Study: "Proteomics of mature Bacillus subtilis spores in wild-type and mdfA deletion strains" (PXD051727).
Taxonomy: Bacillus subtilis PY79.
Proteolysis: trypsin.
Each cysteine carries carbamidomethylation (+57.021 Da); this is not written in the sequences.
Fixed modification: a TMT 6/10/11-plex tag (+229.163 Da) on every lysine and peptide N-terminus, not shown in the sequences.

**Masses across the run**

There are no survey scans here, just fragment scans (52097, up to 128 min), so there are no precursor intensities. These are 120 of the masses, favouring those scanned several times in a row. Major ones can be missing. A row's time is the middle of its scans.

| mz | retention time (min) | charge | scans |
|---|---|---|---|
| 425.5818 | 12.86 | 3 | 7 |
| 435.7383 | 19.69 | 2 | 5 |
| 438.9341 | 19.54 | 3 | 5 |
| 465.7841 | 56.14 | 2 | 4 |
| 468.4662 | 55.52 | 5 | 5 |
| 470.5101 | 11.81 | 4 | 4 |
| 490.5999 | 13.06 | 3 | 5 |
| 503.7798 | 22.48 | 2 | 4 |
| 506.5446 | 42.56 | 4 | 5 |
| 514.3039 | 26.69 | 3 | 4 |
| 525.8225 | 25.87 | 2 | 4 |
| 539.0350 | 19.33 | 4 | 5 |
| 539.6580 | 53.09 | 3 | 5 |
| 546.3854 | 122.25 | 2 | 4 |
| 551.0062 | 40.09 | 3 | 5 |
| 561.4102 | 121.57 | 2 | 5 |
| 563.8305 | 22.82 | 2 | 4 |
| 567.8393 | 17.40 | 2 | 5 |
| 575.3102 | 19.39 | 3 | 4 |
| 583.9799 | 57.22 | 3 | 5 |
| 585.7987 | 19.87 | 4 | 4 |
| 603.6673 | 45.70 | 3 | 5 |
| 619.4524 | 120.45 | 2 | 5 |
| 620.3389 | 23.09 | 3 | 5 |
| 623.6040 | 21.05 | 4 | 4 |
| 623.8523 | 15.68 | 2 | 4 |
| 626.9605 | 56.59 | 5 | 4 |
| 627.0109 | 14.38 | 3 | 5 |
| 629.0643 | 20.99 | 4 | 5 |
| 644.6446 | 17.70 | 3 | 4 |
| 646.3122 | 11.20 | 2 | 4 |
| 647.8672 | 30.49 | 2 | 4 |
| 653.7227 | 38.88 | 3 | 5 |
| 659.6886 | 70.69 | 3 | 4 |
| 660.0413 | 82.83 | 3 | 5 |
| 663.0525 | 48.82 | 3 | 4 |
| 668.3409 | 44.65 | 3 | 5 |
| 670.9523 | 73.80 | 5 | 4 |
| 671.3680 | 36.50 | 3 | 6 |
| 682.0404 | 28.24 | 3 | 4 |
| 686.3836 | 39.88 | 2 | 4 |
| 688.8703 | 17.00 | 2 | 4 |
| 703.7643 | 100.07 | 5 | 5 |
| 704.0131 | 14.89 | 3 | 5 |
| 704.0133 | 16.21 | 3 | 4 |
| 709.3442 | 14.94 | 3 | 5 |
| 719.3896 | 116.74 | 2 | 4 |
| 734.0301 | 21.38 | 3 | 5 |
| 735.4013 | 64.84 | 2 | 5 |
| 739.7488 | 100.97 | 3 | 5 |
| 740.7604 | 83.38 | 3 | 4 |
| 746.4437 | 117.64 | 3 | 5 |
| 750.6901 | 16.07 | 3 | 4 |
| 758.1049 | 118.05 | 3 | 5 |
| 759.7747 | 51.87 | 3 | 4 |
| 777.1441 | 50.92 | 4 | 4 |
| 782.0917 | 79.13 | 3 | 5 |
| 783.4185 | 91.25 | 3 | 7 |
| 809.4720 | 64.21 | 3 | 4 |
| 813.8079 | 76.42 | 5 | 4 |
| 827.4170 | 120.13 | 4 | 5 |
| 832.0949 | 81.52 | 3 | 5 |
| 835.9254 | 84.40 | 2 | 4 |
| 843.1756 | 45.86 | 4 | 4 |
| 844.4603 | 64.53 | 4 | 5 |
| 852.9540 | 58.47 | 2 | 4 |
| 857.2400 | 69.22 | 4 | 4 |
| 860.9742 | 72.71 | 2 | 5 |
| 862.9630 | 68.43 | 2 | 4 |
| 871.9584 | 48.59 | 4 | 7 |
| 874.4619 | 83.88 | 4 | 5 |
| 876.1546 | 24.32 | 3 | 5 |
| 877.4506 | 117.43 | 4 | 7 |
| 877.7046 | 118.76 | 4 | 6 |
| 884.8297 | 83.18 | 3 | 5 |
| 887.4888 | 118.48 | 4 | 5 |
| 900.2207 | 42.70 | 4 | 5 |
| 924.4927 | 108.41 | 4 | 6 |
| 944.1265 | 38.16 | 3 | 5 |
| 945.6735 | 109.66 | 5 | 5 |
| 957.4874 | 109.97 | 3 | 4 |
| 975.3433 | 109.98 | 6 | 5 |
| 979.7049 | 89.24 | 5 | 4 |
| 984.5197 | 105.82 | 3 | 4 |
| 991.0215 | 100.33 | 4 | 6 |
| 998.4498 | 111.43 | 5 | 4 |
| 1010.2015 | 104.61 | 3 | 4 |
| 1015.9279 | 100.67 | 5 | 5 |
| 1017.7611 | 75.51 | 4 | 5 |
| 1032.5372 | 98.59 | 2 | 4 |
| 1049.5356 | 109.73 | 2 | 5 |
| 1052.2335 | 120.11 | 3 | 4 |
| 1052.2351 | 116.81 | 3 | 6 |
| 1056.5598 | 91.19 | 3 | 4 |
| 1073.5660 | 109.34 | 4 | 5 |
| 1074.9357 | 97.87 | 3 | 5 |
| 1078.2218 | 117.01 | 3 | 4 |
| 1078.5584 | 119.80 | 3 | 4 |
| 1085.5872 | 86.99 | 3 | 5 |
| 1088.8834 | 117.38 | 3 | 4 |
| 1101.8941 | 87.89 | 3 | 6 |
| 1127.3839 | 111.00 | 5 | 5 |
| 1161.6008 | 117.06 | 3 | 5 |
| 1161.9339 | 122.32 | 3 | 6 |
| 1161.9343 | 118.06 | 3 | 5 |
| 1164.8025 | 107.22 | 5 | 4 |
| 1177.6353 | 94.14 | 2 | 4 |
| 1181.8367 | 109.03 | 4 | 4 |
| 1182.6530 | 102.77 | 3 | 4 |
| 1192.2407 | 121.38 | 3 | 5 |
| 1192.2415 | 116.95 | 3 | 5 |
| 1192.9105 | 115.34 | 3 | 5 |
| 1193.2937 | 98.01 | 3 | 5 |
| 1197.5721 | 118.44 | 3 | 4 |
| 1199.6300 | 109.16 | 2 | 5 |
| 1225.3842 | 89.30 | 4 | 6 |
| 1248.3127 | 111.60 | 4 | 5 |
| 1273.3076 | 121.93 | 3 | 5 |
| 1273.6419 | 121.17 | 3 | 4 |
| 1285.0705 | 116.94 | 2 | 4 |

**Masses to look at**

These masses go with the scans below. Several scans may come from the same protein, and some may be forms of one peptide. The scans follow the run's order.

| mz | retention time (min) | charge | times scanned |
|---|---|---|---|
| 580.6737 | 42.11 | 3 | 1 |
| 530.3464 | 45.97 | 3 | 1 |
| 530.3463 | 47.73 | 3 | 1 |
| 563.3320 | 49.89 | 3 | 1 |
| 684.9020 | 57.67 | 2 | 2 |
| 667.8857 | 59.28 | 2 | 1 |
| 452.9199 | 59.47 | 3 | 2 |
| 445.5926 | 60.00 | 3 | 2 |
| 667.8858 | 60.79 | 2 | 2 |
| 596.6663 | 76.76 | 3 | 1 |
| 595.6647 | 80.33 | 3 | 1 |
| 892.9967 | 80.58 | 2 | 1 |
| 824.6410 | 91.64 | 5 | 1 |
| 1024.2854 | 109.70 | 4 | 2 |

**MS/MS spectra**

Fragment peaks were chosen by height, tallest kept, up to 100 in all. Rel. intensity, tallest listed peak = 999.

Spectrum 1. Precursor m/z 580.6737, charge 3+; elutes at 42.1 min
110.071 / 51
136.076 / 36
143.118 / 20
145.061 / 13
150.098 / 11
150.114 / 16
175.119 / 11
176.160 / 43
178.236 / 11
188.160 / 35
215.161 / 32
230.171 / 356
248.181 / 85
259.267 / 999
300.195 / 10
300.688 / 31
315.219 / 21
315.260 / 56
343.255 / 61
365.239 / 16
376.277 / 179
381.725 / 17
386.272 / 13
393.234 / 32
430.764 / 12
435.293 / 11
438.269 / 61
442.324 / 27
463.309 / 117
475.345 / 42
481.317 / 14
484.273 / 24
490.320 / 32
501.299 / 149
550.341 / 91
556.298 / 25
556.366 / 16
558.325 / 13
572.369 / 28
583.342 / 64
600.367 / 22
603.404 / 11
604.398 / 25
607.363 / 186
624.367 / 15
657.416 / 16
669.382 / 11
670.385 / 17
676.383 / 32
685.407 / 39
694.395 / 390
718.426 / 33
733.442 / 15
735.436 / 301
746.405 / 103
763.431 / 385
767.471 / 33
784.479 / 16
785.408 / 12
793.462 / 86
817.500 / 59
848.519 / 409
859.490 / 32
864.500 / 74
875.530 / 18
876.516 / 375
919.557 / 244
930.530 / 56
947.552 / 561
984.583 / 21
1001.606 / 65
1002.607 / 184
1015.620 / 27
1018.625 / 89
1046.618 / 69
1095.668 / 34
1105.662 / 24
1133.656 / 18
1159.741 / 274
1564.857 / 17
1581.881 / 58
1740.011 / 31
Ions assigned:
* 376.28 = y1
* 463.31 = y2
* 550.34 = y3
* 607.36 = y4
* 694.40 = y5
* 793.46 = y6
* 864.50 = y7
* 386.27 = b1
* 501.30 = b2
* 600.37 = b3
* 300.69 = b3²⁺
* 763.43 = b4
* 876.52 = b5
* 947.55 = b6
* 1046.62 = b7
* 1133.66 = b8
* 676.38 = y5-H2O
* 484.27 = b2-NH3
* 583.34 = b3-NH3
* 746.41 = b4-NH3
* 859.49 = b5-NH3
* 930.53 = b6-NH3
* 558.33 = b8-H2O²⁺
* 572.37 = a3
* 735.44 = a4
* 848.52 = a5
* 919.56 = a6
* 1018.63 = a7
* 1105.66 = a8
* 1740.01 = precursor
* 145.06 = internal SG
* 136.08 = imm Y
* 230.17 = whole tag
Best hit: RDVYIAVSGSSK [99%]
Protein: Stage V sporulation protein T (spoVT, P37554)

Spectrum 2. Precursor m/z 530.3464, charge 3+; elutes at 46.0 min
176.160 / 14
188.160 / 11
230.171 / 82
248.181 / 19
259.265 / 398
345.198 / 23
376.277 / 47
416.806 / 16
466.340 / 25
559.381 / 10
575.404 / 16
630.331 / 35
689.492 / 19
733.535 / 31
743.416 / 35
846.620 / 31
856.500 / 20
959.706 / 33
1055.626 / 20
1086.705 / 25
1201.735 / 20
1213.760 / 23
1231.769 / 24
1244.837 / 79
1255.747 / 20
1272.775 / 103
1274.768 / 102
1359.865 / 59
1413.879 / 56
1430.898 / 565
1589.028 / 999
Ions assigned:
* 376.28 = y1
* 733.54 = y2
* 846.62 = y3
* 959.71 = y4
* 1244.84 = y7
* 345.20 = b1
* 630.33 = b4
* 743.42 = b5
* 856.50 = b6
* 1213.76 = b7
* 1589.03 = precursor
* 230.17 = whole tag
Best hit: DGEVILKK [90%]
Protein: Stage V sporulation protein T (spoVT, P37554)

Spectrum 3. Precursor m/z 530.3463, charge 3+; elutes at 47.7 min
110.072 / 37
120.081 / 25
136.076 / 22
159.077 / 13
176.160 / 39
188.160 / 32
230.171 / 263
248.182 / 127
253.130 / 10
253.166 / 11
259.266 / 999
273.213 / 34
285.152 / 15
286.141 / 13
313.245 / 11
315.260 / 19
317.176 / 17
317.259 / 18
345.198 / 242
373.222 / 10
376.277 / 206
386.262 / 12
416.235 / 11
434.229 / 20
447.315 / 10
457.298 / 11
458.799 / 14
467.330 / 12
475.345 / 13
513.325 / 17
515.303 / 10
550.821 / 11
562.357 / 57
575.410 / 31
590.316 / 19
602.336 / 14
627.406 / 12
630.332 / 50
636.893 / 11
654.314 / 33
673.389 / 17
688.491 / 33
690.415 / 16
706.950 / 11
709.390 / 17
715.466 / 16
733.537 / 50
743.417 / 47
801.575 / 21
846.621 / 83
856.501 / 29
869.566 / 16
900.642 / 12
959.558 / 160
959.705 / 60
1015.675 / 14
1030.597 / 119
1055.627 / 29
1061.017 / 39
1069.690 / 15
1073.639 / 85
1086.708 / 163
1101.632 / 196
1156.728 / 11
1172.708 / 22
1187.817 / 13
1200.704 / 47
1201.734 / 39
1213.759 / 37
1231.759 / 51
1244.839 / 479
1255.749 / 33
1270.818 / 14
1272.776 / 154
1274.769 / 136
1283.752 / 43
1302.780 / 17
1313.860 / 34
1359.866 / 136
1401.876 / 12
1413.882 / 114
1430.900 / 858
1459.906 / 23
The same precursor as scan 2, but 2 min later. Recurring here: scan 2's b5, b6, b7, y1, y2, y3, y4 and y7.
Ions assigned:
* 376.28 = y1
* 733.54 = y2
* 846.62 = y3
* 959.71 = y4
* 1187.82 = y6
* 1244.84 = y7
* 345.20 = b1
* 630.33 = b4
* 743.42 = b5
* 856.50 = b6
* 1213.76 = b7
* 602.34 = a4
* 286.14 = internal GEV
* 230.17 = whole tag
Best hit: DGEVILKK [99%]
Protein: Stage V sporulation protein T (spoVT, P37554)
Likely also present: ADKADAAVTQQWK/4 at m/z 530.56, with b2 416.24, y2 562.36, y3 690.42, b5 959.56, b6 1030.60, b7 1101.63, b8 1200.70

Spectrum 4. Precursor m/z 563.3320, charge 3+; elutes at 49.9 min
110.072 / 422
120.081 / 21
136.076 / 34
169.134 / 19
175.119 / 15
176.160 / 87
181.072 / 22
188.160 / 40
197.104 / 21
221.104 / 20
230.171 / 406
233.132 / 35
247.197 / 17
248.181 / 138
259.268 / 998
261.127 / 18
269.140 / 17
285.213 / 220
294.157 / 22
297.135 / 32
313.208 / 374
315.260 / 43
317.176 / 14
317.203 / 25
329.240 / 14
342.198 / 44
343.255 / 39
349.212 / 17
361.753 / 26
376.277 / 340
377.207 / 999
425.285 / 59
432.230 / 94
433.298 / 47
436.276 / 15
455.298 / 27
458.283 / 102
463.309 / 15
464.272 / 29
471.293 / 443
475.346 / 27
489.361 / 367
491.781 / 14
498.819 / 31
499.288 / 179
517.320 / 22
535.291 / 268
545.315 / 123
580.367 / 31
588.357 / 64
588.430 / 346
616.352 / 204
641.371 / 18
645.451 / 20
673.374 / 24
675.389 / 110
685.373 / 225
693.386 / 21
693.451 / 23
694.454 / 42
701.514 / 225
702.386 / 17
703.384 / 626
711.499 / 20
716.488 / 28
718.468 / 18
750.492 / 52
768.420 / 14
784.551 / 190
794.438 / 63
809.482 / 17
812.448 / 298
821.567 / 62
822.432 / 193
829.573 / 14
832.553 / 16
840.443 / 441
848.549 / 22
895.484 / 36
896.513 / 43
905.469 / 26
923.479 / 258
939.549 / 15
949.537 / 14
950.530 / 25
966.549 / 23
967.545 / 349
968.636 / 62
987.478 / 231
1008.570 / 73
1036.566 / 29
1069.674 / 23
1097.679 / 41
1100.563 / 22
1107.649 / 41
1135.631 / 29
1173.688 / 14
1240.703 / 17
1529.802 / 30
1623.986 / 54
Ions assigned:
* 376.28 = y1
* 489.36 = y2
* 588.43 = y3
* 701.51 = y4
* 848.55 = y5
* 673.37 = y10²⁺
* 343.26 = b1
* 458.28 = b2
* 545.32 = b3
* 616.35 = b4
* 703.38 = b5
* 840.44 = b6
* 987.48 = b7
* 1100.56 = b8
* 784.55 = y5-CH4SO
* 641.37 = y10-CH4SO²⁺
* 685.37 = b5-H2O
* 822.43 = b6-H2O
* 923.48 = b7-CH4SO
* 1036.57 = b8-CH4SO
* 1135.63 = b9-CH4SO
* 315.26 = a1
* 517.32 = a3
* 588.36 = a4
* 675.39 = a5
* 812.45 = a6
* 110.07 = imm H
* 230.17 = whole tag
Best hit: IDSASHM[+15.9949]IVLK [99%]
Protein: Arginine repressor (argR, P17893)

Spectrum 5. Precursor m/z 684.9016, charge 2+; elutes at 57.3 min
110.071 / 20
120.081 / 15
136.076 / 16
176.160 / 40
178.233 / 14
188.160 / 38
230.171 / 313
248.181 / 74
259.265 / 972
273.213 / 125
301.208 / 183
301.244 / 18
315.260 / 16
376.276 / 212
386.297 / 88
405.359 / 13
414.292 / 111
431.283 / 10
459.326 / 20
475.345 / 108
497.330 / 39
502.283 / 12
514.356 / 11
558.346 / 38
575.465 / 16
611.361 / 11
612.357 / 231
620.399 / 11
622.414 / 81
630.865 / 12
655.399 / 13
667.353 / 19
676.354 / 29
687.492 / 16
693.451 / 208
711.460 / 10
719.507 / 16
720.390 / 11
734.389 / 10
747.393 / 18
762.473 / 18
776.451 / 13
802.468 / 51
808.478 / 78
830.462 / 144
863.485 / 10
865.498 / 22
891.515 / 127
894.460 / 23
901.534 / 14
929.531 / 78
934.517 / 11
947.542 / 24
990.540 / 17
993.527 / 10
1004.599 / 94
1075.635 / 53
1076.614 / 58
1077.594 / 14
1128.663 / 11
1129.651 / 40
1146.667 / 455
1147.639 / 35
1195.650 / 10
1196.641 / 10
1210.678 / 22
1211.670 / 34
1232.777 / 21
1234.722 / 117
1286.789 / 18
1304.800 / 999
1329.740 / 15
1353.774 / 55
Ions assigned:
* 376.28 = y1
* 475.35 = y2
* 622.41 = y3
* 693.45 = y4
* 808.48 = y5
* 301.21 = b1
* 414.29 = b2
* 676.35 = b4
* 747.39 = b5
* 894.46 = b6
* 993.53 = b7
* 891.52 = y6-CH4SO
* 1004.60 = y7-CH4SO
* 497.33 = b3-CH4SO
* 612.36 = b4-CH4SO
* 830.46 = b6-CH4SO
* 929.53 = b7-CH4SO
* 273.21 = a1
* 386.30 = a2
* 120.08 = imm F
* 230.17 = whole tag
Best hit: ALM[+15.9949]DAFVK [99%]
Protein: Arginine repressor (argR, P17893)

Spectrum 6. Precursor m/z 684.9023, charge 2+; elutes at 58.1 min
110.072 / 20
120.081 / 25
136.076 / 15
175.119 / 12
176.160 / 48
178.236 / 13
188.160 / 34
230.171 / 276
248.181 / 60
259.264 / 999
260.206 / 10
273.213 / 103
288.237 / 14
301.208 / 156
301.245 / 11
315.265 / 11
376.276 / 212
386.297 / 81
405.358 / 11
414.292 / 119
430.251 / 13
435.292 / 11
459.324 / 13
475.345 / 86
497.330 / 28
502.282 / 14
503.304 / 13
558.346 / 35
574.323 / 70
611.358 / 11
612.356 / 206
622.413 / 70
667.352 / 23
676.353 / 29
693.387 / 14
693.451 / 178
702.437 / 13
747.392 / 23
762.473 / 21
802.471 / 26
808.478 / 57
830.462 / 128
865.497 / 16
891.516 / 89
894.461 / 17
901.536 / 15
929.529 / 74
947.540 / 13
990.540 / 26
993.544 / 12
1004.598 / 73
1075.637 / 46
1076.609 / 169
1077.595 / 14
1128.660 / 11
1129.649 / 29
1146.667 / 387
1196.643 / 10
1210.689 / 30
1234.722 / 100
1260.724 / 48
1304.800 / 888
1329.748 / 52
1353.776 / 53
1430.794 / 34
Same precursor as scan 5. Recurring here: scan 5's b4, b5, b6, y1, y2, y3, y4 and y5.
Ions assigned:
* 376.28 = y1
* 475.35 = y2
* 622.41 = y3
* 693.45 = y4
* 808.48 = y5
* 301.21 = b1
* 414.29 = b2
* 676.35 = b4
* 747.39 = b5
* 894.46 = b6
* 891.52 = y6-CH4SO
* 1004.60 = y7-CH4SO
* 497.33 = b3-CH4SO
* 612.36 = b4-CH4SO
* 830.46 = b6-CH4SO
* 929.53 = b7-CH4SO
* 273.21 = a1
* 386.30 = a2
* 120.08 = imm F
* 230.17 = whole tag
Best hit: ALM[+15.9949]DAFVK [99%]
Protein: Arginine repressor (argR, P17893)

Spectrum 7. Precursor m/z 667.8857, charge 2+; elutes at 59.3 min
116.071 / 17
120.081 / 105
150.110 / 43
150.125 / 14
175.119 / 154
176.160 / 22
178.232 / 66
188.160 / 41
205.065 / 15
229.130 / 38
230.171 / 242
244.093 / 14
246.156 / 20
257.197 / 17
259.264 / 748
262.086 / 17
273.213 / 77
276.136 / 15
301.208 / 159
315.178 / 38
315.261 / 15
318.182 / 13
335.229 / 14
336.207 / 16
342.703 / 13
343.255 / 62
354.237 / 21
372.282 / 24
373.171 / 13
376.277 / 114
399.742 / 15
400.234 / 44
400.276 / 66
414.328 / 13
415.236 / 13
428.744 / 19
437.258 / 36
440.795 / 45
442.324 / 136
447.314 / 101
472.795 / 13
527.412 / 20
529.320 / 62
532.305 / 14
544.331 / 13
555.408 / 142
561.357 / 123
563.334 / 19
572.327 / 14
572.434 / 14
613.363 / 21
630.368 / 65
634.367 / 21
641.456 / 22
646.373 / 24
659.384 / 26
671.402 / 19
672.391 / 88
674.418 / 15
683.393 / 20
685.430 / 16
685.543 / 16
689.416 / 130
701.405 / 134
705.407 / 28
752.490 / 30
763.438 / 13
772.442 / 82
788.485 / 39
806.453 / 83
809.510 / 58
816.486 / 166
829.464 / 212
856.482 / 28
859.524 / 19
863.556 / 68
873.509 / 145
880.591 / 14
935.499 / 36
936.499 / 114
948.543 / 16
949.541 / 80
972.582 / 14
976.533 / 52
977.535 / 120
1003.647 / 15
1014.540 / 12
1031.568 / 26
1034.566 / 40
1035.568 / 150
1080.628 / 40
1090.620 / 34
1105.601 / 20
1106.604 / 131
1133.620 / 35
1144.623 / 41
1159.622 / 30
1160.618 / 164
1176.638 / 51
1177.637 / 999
Ions assigned:
* 175.12 = y1
* 246.16 = y2
* 563.33 = y5
* 634.37 = y6
* 705.41 = y7
* 806.45 = y8
* 935.50 = y9
* 1034.57 = y10
* 301.21 = b1
* 400.28 = b2
* 529.32 = b3
* 630.37 = b4
* 701.41 = b5
* 772.44 = b6
* 829.46 = b7
* 976.53 = b8
* 229.13 = y2-NH3
* 683.39 = b5-H2O
* 273.21 = a1
* 372.28 = a2
* 948.54 = a8
* 276.14 = internal AGF
* 318.18 = internal GFL
* 373.17 = internal ETAA
* 120.08 = imm F
* 230.17 = whole tag
Best hit: AVETAAGFLAR [99%]
Protein: Stage V sporulation protein T (spoVT, P37554)

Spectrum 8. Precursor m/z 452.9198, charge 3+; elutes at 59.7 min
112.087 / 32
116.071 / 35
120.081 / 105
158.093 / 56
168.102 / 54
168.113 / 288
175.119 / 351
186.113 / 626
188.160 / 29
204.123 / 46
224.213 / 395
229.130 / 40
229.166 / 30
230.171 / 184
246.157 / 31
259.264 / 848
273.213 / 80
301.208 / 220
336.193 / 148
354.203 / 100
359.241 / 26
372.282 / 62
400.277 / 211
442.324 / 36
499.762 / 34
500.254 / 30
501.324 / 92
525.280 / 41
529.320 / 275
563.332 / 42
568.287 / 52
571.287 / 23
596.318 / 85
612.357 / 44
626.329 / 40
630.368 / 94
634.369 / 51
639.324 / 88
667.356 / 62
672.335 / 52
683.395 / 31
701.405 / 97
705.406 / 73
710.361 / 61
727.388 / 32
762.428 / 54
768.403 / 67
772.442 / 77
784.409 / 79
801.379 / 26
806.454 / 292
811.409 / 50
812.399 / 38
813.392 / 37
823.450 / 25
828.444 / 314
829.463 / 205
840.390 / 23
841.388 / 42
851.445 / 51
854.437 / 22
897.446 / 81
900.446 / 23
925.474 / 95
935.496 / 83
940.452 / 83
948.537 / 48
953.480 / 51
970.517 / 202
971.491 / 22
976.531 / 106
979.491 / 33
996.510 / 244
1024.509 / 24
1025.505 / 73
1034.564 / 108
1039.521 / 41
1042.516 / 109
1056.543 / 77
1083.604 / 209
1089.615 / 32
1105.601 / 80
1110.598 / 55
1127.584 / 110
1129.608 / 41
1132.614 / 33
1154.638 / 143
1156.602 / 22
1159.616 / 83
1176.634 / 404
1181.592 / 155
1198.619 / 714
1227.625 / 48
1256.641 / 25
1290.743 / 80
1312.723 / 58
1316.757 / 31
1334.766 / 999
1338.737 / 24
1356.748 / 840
Ions assigned: -
Best hit: none found

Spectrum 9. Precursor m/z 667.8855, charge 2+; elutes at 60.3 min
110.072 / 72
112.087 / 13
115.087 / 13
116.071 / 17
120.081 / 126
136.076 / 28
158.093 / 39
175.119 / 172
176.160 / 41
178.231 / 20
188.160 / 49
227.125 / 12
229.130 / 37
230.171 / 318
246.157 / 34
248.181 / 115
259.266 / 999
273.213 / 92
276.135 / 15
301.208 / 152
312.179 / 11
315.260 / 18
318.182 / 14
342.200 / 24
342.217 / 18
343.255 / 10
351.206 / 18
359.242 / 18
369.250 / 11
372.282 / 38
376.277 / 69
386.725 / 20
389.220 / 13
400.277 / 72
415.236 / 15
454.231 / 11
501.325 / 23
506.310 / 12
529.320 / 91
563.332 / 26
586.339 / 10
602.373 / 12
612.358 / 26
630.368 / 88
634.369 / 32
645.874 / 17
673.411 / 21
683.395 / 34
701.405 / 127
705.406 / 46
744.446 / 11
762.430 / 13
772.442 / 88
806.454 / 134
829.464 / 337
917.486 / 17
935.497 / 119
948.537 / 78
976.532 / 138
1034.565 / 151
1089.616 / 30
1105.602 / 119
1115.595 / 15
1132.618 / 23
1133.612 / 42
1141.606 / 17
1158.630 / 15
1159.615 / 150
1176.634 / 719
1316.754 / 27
The same precursor as scan 7. Recurring here: that scan's y1, y2, y5, y6, y7, y8, y9 and y10.
Ions assigned:
* 175.12 = y1
* 246.16 = y2
* 359.24 = y3
* 506.31 = y4
* 563.33 = y5
* 634.37 = y6
* 705.41 = y7
* 806.45 = y8
* 935.50 = y9
* 1034.57 = y10
* 301.21 = b1
* 400.28 = b2
* 529.32 = b3
* 630.37 = b4
* 701.41 = b5
* 772.44 = b6
* 829.46 = b7
* 976.53 = b8
* 1089.62 = b9
* 158.09 = y1-NH3
* 229.13 = y2-NH3
* 342.22 = y3-NH3
* 917.49 = y9-H2O
* 612.36 = b4-H2O
* 683.40 = b5-H2O
* 273.21 = a1
* 372.28 = a2
* 501.33 = a3
* 602.37 = a4
* 673.41 = a5
* 744.45 = a6
* 948.54 = a8
* 276.14 = internal AGF
* 318.18 = internal GFL
* 389.22 = internal AGFL
* 112.09 = imm R-NH3
* 120.08 = imm F
* 230.17 = whole tag
Best hit: AVETAAGFLAR [99%]
Protein: Stage V sporulation protein T (spoVT, P37554)

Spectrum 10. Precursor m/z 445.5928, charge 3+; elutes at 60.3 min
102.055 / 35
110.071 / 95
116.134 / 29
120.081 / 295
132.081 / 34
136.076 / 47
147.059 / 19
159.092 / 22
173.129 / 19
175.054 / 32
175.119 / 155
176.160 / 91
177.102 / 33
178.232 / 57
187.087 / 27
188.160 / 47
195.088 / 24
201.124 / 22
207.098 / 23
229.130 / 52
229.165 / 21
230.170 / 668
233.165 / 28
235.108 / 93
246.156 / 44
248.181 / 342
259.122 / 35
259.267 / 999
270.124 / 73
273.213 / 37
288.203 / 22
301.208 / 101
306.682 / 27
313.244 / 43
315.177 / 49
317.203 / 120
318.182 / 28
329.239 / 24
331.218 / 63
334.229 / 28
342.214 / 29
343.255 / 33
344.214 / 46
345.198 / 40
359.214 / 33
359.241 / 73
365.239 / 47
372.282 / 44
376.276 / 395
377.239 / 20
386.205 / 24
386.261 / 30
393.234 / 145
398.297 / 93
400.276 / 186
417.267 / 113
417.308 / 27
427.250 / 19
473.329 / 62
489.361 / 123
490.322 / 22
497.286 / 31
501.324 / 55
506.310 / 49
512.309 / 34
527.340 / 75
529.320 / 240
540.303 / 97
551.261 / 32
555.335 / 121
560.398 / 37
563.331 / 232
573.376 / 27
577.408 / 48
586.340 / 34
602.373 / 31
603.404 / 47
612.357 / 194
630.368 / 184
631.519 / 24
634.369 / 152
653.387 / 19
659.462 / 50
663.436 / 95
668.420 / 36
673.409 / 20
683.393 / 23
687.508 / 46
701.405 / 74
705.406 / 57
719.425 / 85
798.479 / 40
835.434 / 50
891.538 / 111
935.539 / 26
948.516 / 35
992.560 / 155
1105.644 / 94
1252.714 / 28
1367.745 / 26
The same neutral mass as scan 9, at another charge and at about the same time. The peaks in common include scan 9's b5, y1, y2, y3, y4, y5, y6 and y7.
Ions assigned:
* 175.12 = y1
* 246.16 = y2
* 359.24 = y3
* 506.31 = y4
* 563.33 = y5
* 634.37 = y6
* 705.41 = y7
* 301.21 = b1
* 400.28 = b2
* 529.32 = b3
* 630.37 = b4
* 701.41 = b5
* 229.13 = y2-NH3
* 342.21 = y3-NH3
* 612.36 = b4-H2O
* 683.39 = b5-H2O
* 273.21 = a1
* 372.28 = a2
* 501.32 = a3
* 602.37 = a4
* 673.41 = a5
* 318.18 = internal GFL
* 102.06 = imm E
* 120.08 = imm F
* 230.17 = whole tag
Best hit: AVETAAGFLAR [99%]
Protein: Stage V sporulation protein T (spoVT, P37554)

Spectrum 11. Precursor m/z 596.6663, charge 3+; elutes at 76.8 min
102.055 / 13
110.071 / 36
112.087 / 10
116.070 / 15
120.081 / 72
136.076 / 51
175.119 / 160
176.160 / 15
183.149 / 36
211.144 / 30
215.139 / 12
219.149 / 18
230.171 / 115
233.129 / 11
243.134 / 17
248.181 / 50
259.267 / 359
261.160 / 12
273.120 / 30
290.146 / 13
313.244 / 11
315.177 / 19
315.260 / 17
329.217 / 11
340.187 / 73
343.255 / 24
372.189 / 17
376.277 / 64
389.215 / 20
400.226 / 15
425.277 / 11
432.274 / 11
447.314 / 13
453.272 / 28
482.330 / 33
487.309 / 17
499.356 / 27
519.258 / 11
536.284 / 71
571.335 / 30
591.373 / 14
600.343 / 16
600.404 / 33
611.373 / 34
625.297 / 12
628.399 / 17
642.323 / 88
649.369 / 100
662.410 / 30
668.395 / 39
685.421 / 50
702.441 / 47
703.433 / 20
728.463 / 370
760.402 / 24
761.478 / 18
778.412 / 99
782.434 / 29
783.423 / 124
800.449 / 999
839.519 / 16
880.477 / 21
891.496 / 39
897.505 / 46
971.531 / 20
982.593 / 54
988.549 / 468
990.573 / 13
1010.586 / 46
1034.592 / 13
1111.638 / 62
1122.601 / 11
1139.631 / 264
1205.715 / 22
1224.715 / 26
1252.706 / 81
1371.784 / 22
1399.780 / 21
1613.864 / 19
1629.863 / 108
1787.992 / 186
Ions assigned:
* 175.12 = y1
* 290.15 = y2
* 389.22 = y3
* 536.28 = y4
* 649.37 = y5
* 778.41 = y6
* 891.50 = y7
* 988.55 = y8
* 343.26 = b1
* 499.36 = b2
* 628.40 = b3
* 685.42 = b4
* 800.45 = b5
* 897.51 = b6
* 1010.59 = b7
* 1139.63 = b8
* 1252.71 = b9
* 1399.78 = b10
* 1613.86 = b12
* 273.12 = y2-NH3
* 372.19 = y3-NH3
* 519.26 = y4-NH3
* 760.40 = y6-H2O
* 971.53 = y8-NH3
* 482.33 = b2-NH3
* 611.37 = b3-NH3
* 668.40 = b4-NH3
* 782.43 = b5-H2O
* 783.42 = b5-NH3
* 880.48 = b6-NH3
* 1122.60 = b8-NH3
* 315.26 = a1
* 600.40 = a3
* 982.59 = a7
* 1111.64 = a8
* 1224.72 = a9
* 1371.78 = a10
* 1787.99 = precursor
* 183.15 = internal PL-CO
* 211.14 = internal PL
* 215.14 = internal LE-CO
* 243.13 = internal LE
* 261.16 = internal IF
* 340.19 = internal PLE
* 453.27 = internal PLEI
* 600.34 = internal PLEIF
* 102.06 = imm E
* 112.09 = imm R-NH3
* 120.08 = imm F
* 230.17 = whole tag
Best hit: IREGDPLEIFVDR [99%]
Protein: Stage V sporulation protein T (spoVT, P37554)

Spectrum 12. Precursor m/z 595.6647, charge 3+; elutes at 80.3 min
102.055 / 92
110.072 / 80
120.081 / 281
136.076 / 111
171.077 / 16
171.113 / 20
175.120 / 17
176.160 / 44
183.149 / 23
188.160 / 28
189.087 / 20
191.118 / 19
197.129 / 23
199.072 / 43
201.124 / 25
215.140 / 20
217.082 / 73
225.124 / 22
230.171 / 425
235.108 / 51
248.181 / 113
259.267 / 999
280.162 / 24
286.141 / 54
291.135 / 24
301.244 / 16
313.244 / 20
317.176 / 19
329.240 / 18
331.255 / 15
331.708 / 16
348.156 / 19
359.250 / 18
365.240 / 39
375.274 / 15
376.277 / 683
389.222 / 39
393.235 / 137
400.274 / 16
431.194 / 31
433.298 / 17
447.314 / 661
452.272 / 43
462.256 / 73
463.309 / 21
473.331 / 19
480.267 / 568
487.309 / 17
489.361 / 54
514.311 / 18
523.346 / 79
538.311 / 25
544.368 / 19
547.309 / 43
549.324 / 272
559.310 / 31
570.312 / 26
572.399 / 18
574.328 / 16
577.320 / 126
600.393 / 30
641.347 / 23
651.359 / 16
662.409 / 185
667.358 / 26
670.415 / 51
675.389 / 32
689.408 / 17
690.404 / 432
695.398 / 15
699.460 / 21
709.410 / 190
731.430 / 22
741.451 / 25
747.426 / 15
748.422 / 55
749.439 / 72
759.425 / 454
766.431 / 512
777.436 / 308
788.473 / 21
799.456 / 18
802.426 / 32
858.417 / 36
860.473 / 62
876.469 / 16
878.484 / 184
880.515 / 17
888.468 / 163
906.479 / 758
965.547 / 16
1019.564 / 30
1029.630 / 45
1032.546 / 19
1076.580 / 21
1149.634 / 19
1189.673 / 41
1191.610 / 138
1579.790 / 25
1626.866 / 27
Ions assigned:
* 376.28 = y1
* 447.31 = y2
* 709.41 = y4
* 766.43 = y5
* 393.24 = b1
* 480.27 = b2
* 577.32 = b3
* 690.40 = b4
* 777.44 = b5
* 906.48 = b6
* 1019.56 = b7
* 1076.58 = b8
* 1191.61 = b9
* 359.25 = y1-NH3
* 748.42 = y5-H2O
* 462.26 = b2-H2O
* 559.31 = b3-H2O
* 759.43 = b5-H2O
* 888.47 = b6-H2O
* 365.24 = a1
* 452.27 = a2
* 549.32 = a3
* 662.41 = a4
* 749.44 = a5
* 878.48 = a6
* 171.11 = internal LG
* 189.09 = internal SE-CO
* 199.07 = internal SE-H2O
* 201.12 = internal IS
* 217.08 = internal SE
* 286.14 = internal LGD
* 102.06 = imm E
* 120.08 = imm F
* 136.08 = imm Y
* 230.17 = whole tag
Best hit: YSPISELGDFAK [99%]
Protein: Stage V sporulation protein T (spoVT, P37554)

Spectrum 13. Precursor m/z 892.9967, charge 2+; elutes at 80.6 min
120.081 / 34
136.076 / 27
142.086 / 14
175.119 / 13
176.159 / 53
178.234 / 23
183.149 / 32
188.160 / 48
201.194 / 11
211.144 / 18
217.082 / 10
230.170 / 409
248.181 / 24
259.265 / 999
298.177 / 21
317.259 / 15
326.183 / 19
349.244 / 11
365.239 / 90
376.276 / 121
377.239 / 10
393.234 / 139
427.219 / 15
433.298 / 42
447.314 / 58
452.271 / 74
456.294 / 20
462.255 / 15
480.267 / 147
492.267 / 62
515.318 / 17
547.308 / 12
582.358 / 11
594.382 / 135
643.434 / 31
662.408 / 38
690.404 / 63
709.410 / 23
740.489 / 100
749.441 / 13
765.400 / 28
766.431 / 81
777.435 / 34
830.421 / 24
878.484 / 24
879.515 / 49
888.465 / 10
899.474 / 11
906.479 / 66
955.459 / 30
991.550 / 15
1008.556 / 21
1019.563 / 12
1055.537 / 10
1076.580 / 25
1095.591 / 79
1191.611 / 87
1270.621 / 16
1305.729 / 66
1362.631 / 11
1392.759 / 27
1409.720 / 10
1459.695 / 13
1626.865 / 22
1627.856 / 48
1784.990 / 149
The same neutral mass as scan 12, at another charge and at about the same time. The peaks in common include scan 12's b6, b7, b8, b9, y1, y2, y4 and y5.
Ions assigned:
* 376.28 = y1
* 447.31 = y2
* 594.38 = y3
* 709.41 = y4
* 766.43 = y5
* 879.52 = y6
* 1008.56 = y7
* 1095.59 = y8
* 1305.73 = y10
* 1392.76 = y11
* 393.23 = b1
* 480.27 = b2
* 690.40 = b4
* 777.44 = b5
* 906.48 = b6
* 1019.56 = b7
* 1076.58 = b8
* 1191.61 = b9
* 1409.72 = b11
* 462.26 = b2-H2O
* 888.47 = b6-H2O
* 365.24 = a1
* 452.27 = a2
* 662.41 = a4
* 749.44 = a5
* 878.48 = a6
* 1784.99 = precursor
* 298.18 = internal SPI
* 427.22 = internal PISE
* 120.08 = imm F
* 136.08 = imm Y
* 230.17 = whole tag
Best hit: YSPISELGDFAK [99%]
Protein: Stage V sporulation protein T (spoVT, P37554)

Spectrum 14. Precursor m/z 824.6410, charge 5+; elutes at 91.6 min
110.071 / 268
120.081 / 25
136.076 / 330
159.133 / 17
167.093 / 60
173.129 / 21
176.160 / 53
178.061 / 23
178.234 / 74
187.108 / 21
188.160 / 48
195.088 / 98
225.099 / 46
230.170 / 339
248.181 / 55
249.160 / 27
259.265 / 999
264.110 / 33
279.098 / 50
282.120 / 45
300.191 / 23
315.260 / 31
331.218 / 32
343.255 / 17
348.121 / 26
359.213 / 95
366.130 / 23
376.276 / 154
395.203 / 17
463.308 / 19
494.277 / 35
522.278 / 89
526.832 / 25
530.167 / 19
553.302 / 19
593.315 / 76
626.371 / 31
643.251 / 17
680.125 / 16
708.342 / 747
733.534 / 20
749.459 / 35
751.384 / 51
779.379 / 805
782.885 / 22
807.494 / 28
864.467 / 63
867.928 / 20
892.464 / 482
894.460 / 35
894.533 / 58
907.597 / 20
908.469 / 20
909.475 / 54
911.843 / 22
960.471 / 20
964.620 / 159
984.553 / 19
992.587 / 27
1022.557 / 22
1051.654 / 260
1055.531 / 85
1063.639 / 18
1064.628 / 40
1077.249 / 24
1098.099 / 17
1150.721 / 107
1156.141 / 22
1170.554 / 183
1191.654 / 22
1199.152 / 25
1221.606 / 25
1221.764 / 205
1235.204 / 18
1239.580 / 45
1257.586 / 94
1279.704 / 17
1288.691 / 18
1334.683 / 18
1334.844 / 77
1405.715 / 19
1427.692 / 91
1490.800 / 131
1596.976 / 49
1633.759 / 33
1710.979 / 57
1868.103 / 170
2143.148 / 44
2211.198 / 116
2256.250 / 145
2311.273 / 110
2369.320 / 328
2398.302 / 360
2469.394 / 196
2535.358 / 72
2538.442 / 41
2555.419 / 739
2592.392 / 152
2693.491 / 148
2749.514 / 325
Ions assigned:
* 376.28 = y1
* 733.53 = y2
* 907.60 = y4
* 964.62 = y5
* 1051.65 = y6
* 1150.72 = y7
* 1221.76 = y8
* 1334.84 = y9
* 749.46 = y10²⁺
* 1596.98 = y11
* 1868.10 = y13
* 2143.15 = y15
* 2256.25 = y16
* 2369.32 = y17
* 2555.42 = y19
* 2749.51 = y21
* 359.21 = b1
* 522.28 = b2
* 593.32 = b3
* 708.34 = b4
* 779.38 = b5
* 892.46 = b6
* 1055.53 = b7
* 1170.55 = b8
* 1257.59 = b9
* 1427.69 = b11
* 782.89 = b12²⁺
* 1239.58 = b9-H2O
* 1633.76 = b13-H2O
* 331.22 = a1
* 751.38 = a5
* 864.47 = a6
* 167.09 = internal GH-CO
* 187.11 = internal SV
* 195.09 = internal GH
* 225.10 = internal HS
* 264.11 = internal GHS-H2O
* 279.10 = internal YD
* 282.12 = internal GHS
* 300.19 = internal SVL
* 348.12 = internal YDS-H2O
* 366.13 = internal YDS
* 395.20 = internal SLGH
* 110.07 = imm H
* 136.08 = imm Y
* 230.17 = whole tag
Best hit: EYADALYDSLGHSVLICDRDVYIAVSGSSKK [99%]
Protein: Stage V sporulation protein T (spoVT, P37554)

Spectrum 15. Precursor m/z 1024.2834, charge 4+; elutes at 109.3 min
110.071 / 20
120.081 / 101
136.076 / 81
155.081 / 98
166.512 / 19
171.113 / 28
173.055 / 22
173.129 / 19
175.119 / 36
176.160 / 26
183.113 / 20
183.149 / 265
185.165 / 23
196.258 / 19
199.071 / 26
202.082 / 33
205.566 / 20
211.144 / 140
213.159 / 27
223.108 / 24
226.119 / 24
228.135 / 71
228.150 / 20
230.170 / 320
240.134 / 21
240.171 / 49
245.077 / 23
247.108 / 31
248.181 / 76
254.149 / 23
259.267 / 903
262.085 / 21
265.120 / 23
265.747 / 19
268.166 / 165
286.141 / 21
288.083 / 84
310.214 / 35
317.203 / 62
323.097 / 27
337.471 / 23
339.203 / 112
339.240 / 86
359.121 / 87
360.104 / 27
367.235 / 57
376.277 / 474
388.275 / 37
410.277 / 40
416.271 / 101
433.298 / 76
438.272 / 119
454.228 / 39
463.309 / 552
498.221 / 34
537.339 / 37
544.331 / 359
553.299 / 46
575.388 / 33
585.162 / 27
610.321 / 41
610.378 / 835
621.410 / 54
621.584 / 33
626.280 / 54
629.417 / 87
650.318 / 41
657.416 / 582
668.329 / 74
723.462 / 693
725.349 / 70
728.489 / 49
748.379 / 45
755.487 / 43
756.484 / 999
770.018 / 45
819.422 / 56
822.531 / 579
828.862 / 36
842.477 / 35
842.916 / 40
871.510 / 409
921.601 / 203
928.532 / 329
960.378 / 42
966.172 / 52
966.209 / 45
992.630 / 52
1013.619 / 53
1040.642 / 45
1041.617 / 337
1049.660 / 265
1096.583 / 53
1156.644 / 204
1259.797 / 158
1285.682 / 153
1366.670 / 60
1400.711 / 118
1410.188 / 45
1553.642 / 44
Ions assigned:
* 376.28 = y1
* 463.31 = y2
* 610.38 = y3
* 723.46 = y4
* 822.53 = y5
* 921.60 = y6
* 992.63 = y7
* 1049.66 = y8
* 1259.80 = y10
* 317.20 = b1
* 416.27 = b2
* 544.33 = b3
* 657.42 = b4
* 756.48 = b5
* 871.51 = b6
* 928.53 = b7
* 1041.62 = b8
* 1156.64 = b9
* 1285.68 = b10
* 1400.71 = b11
* 388.28 = a2
* 629.42 = a4
* 728.49 = a5
* 1013.62 = a8
* 155.08 = internal GP
* 171.11 = internal GI
* 173.06 = internal N[+0.9840]G
* 183.15 = internal PI-CO
* 185.17 = internal LV-CO
* 202.08 = internal NS
* 211.14 = internal PI
* 213.16 = internal LV
* 228.14 = internal VQ
* 245.08 = internal DE
* 247.11 = internal YT-H2O
* 254.15 = internal VGP
* 262.09 = internal M[+15.9949]N
* 265.12 = internal YT
* 268.17 = internal GPI
* 286.14 = internal N[+0.9840]GI
* 310.21 = internal PIV
* 339.20 = internal PIGA
* 360.10 = internal DED
* 367.24 = internal VGPI
* 438.27 = internal PIGAV
* 537.34 = internal PIGAVV
* 120.08 = imm F
* 136.08 = imm Y
* 230.17 = whole tag
Best hit: SVQLVN[+0.9840]GIDEDM[+15.9949]NSYTVGPIVANGDPIGAVVIFSK [90%]
Protein: Stage V sporulation protein T (spoVT, P37554)

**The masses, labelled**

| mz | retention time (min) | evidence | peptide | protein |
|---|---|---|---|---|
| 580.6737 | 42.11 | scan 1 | RDVYIAVSGSSK | spoVT |
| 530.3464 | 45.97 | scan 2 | DGEVILKK | spoVT |
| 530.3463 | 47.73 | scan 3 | DGEVILKK | spoVT |
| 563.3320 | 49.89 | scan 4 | IDSASHM[+15.9949]IVLK | argR |
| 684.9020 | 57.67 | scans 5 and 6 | ALM[+15.9949]DAFVK | argR |
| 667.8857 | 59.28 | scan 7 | AVETAAGFLAR | spoVT |
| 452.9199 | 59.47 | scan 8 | not assigned | - |
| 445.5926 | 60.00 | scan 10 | AVETAAGFLAR | spoVT |
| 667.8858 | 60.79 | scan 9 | AVETAAGFLAR | spoVT |
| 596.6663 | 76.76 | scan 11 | IREGDPLEIFVDR | spoVT |
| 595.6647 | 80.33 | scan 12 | YSPISELGDFAK | spoVT |
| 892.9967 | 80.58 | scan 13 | YSPISELGDFAK | spoVT |
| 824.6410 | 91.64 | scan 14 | EYADALYDSLGHSVLICDRDVYIAVSGSSKK | spoVT |
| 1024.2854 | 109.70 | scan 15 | SVQLVN[+0.9840]GIDEDM[+15.9949]NSYTVGPIVANGDPIGAVVIFSK | spoVT |

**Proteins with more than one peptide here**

- Scans 1, 2, 3, 7, 9, 10, 11, 12, 13, 14 and 15: 7 peptides of Stage V sporulation protein T (spoVT, P37554). These scans cover residues 28-91, 119-153 and 164-174 of its 178 residues.
- Scans 4, 5 and 6: 2 peptides of Arginine repressor (argR, P17893). These scans cover residues 79-97 of its 149 residues.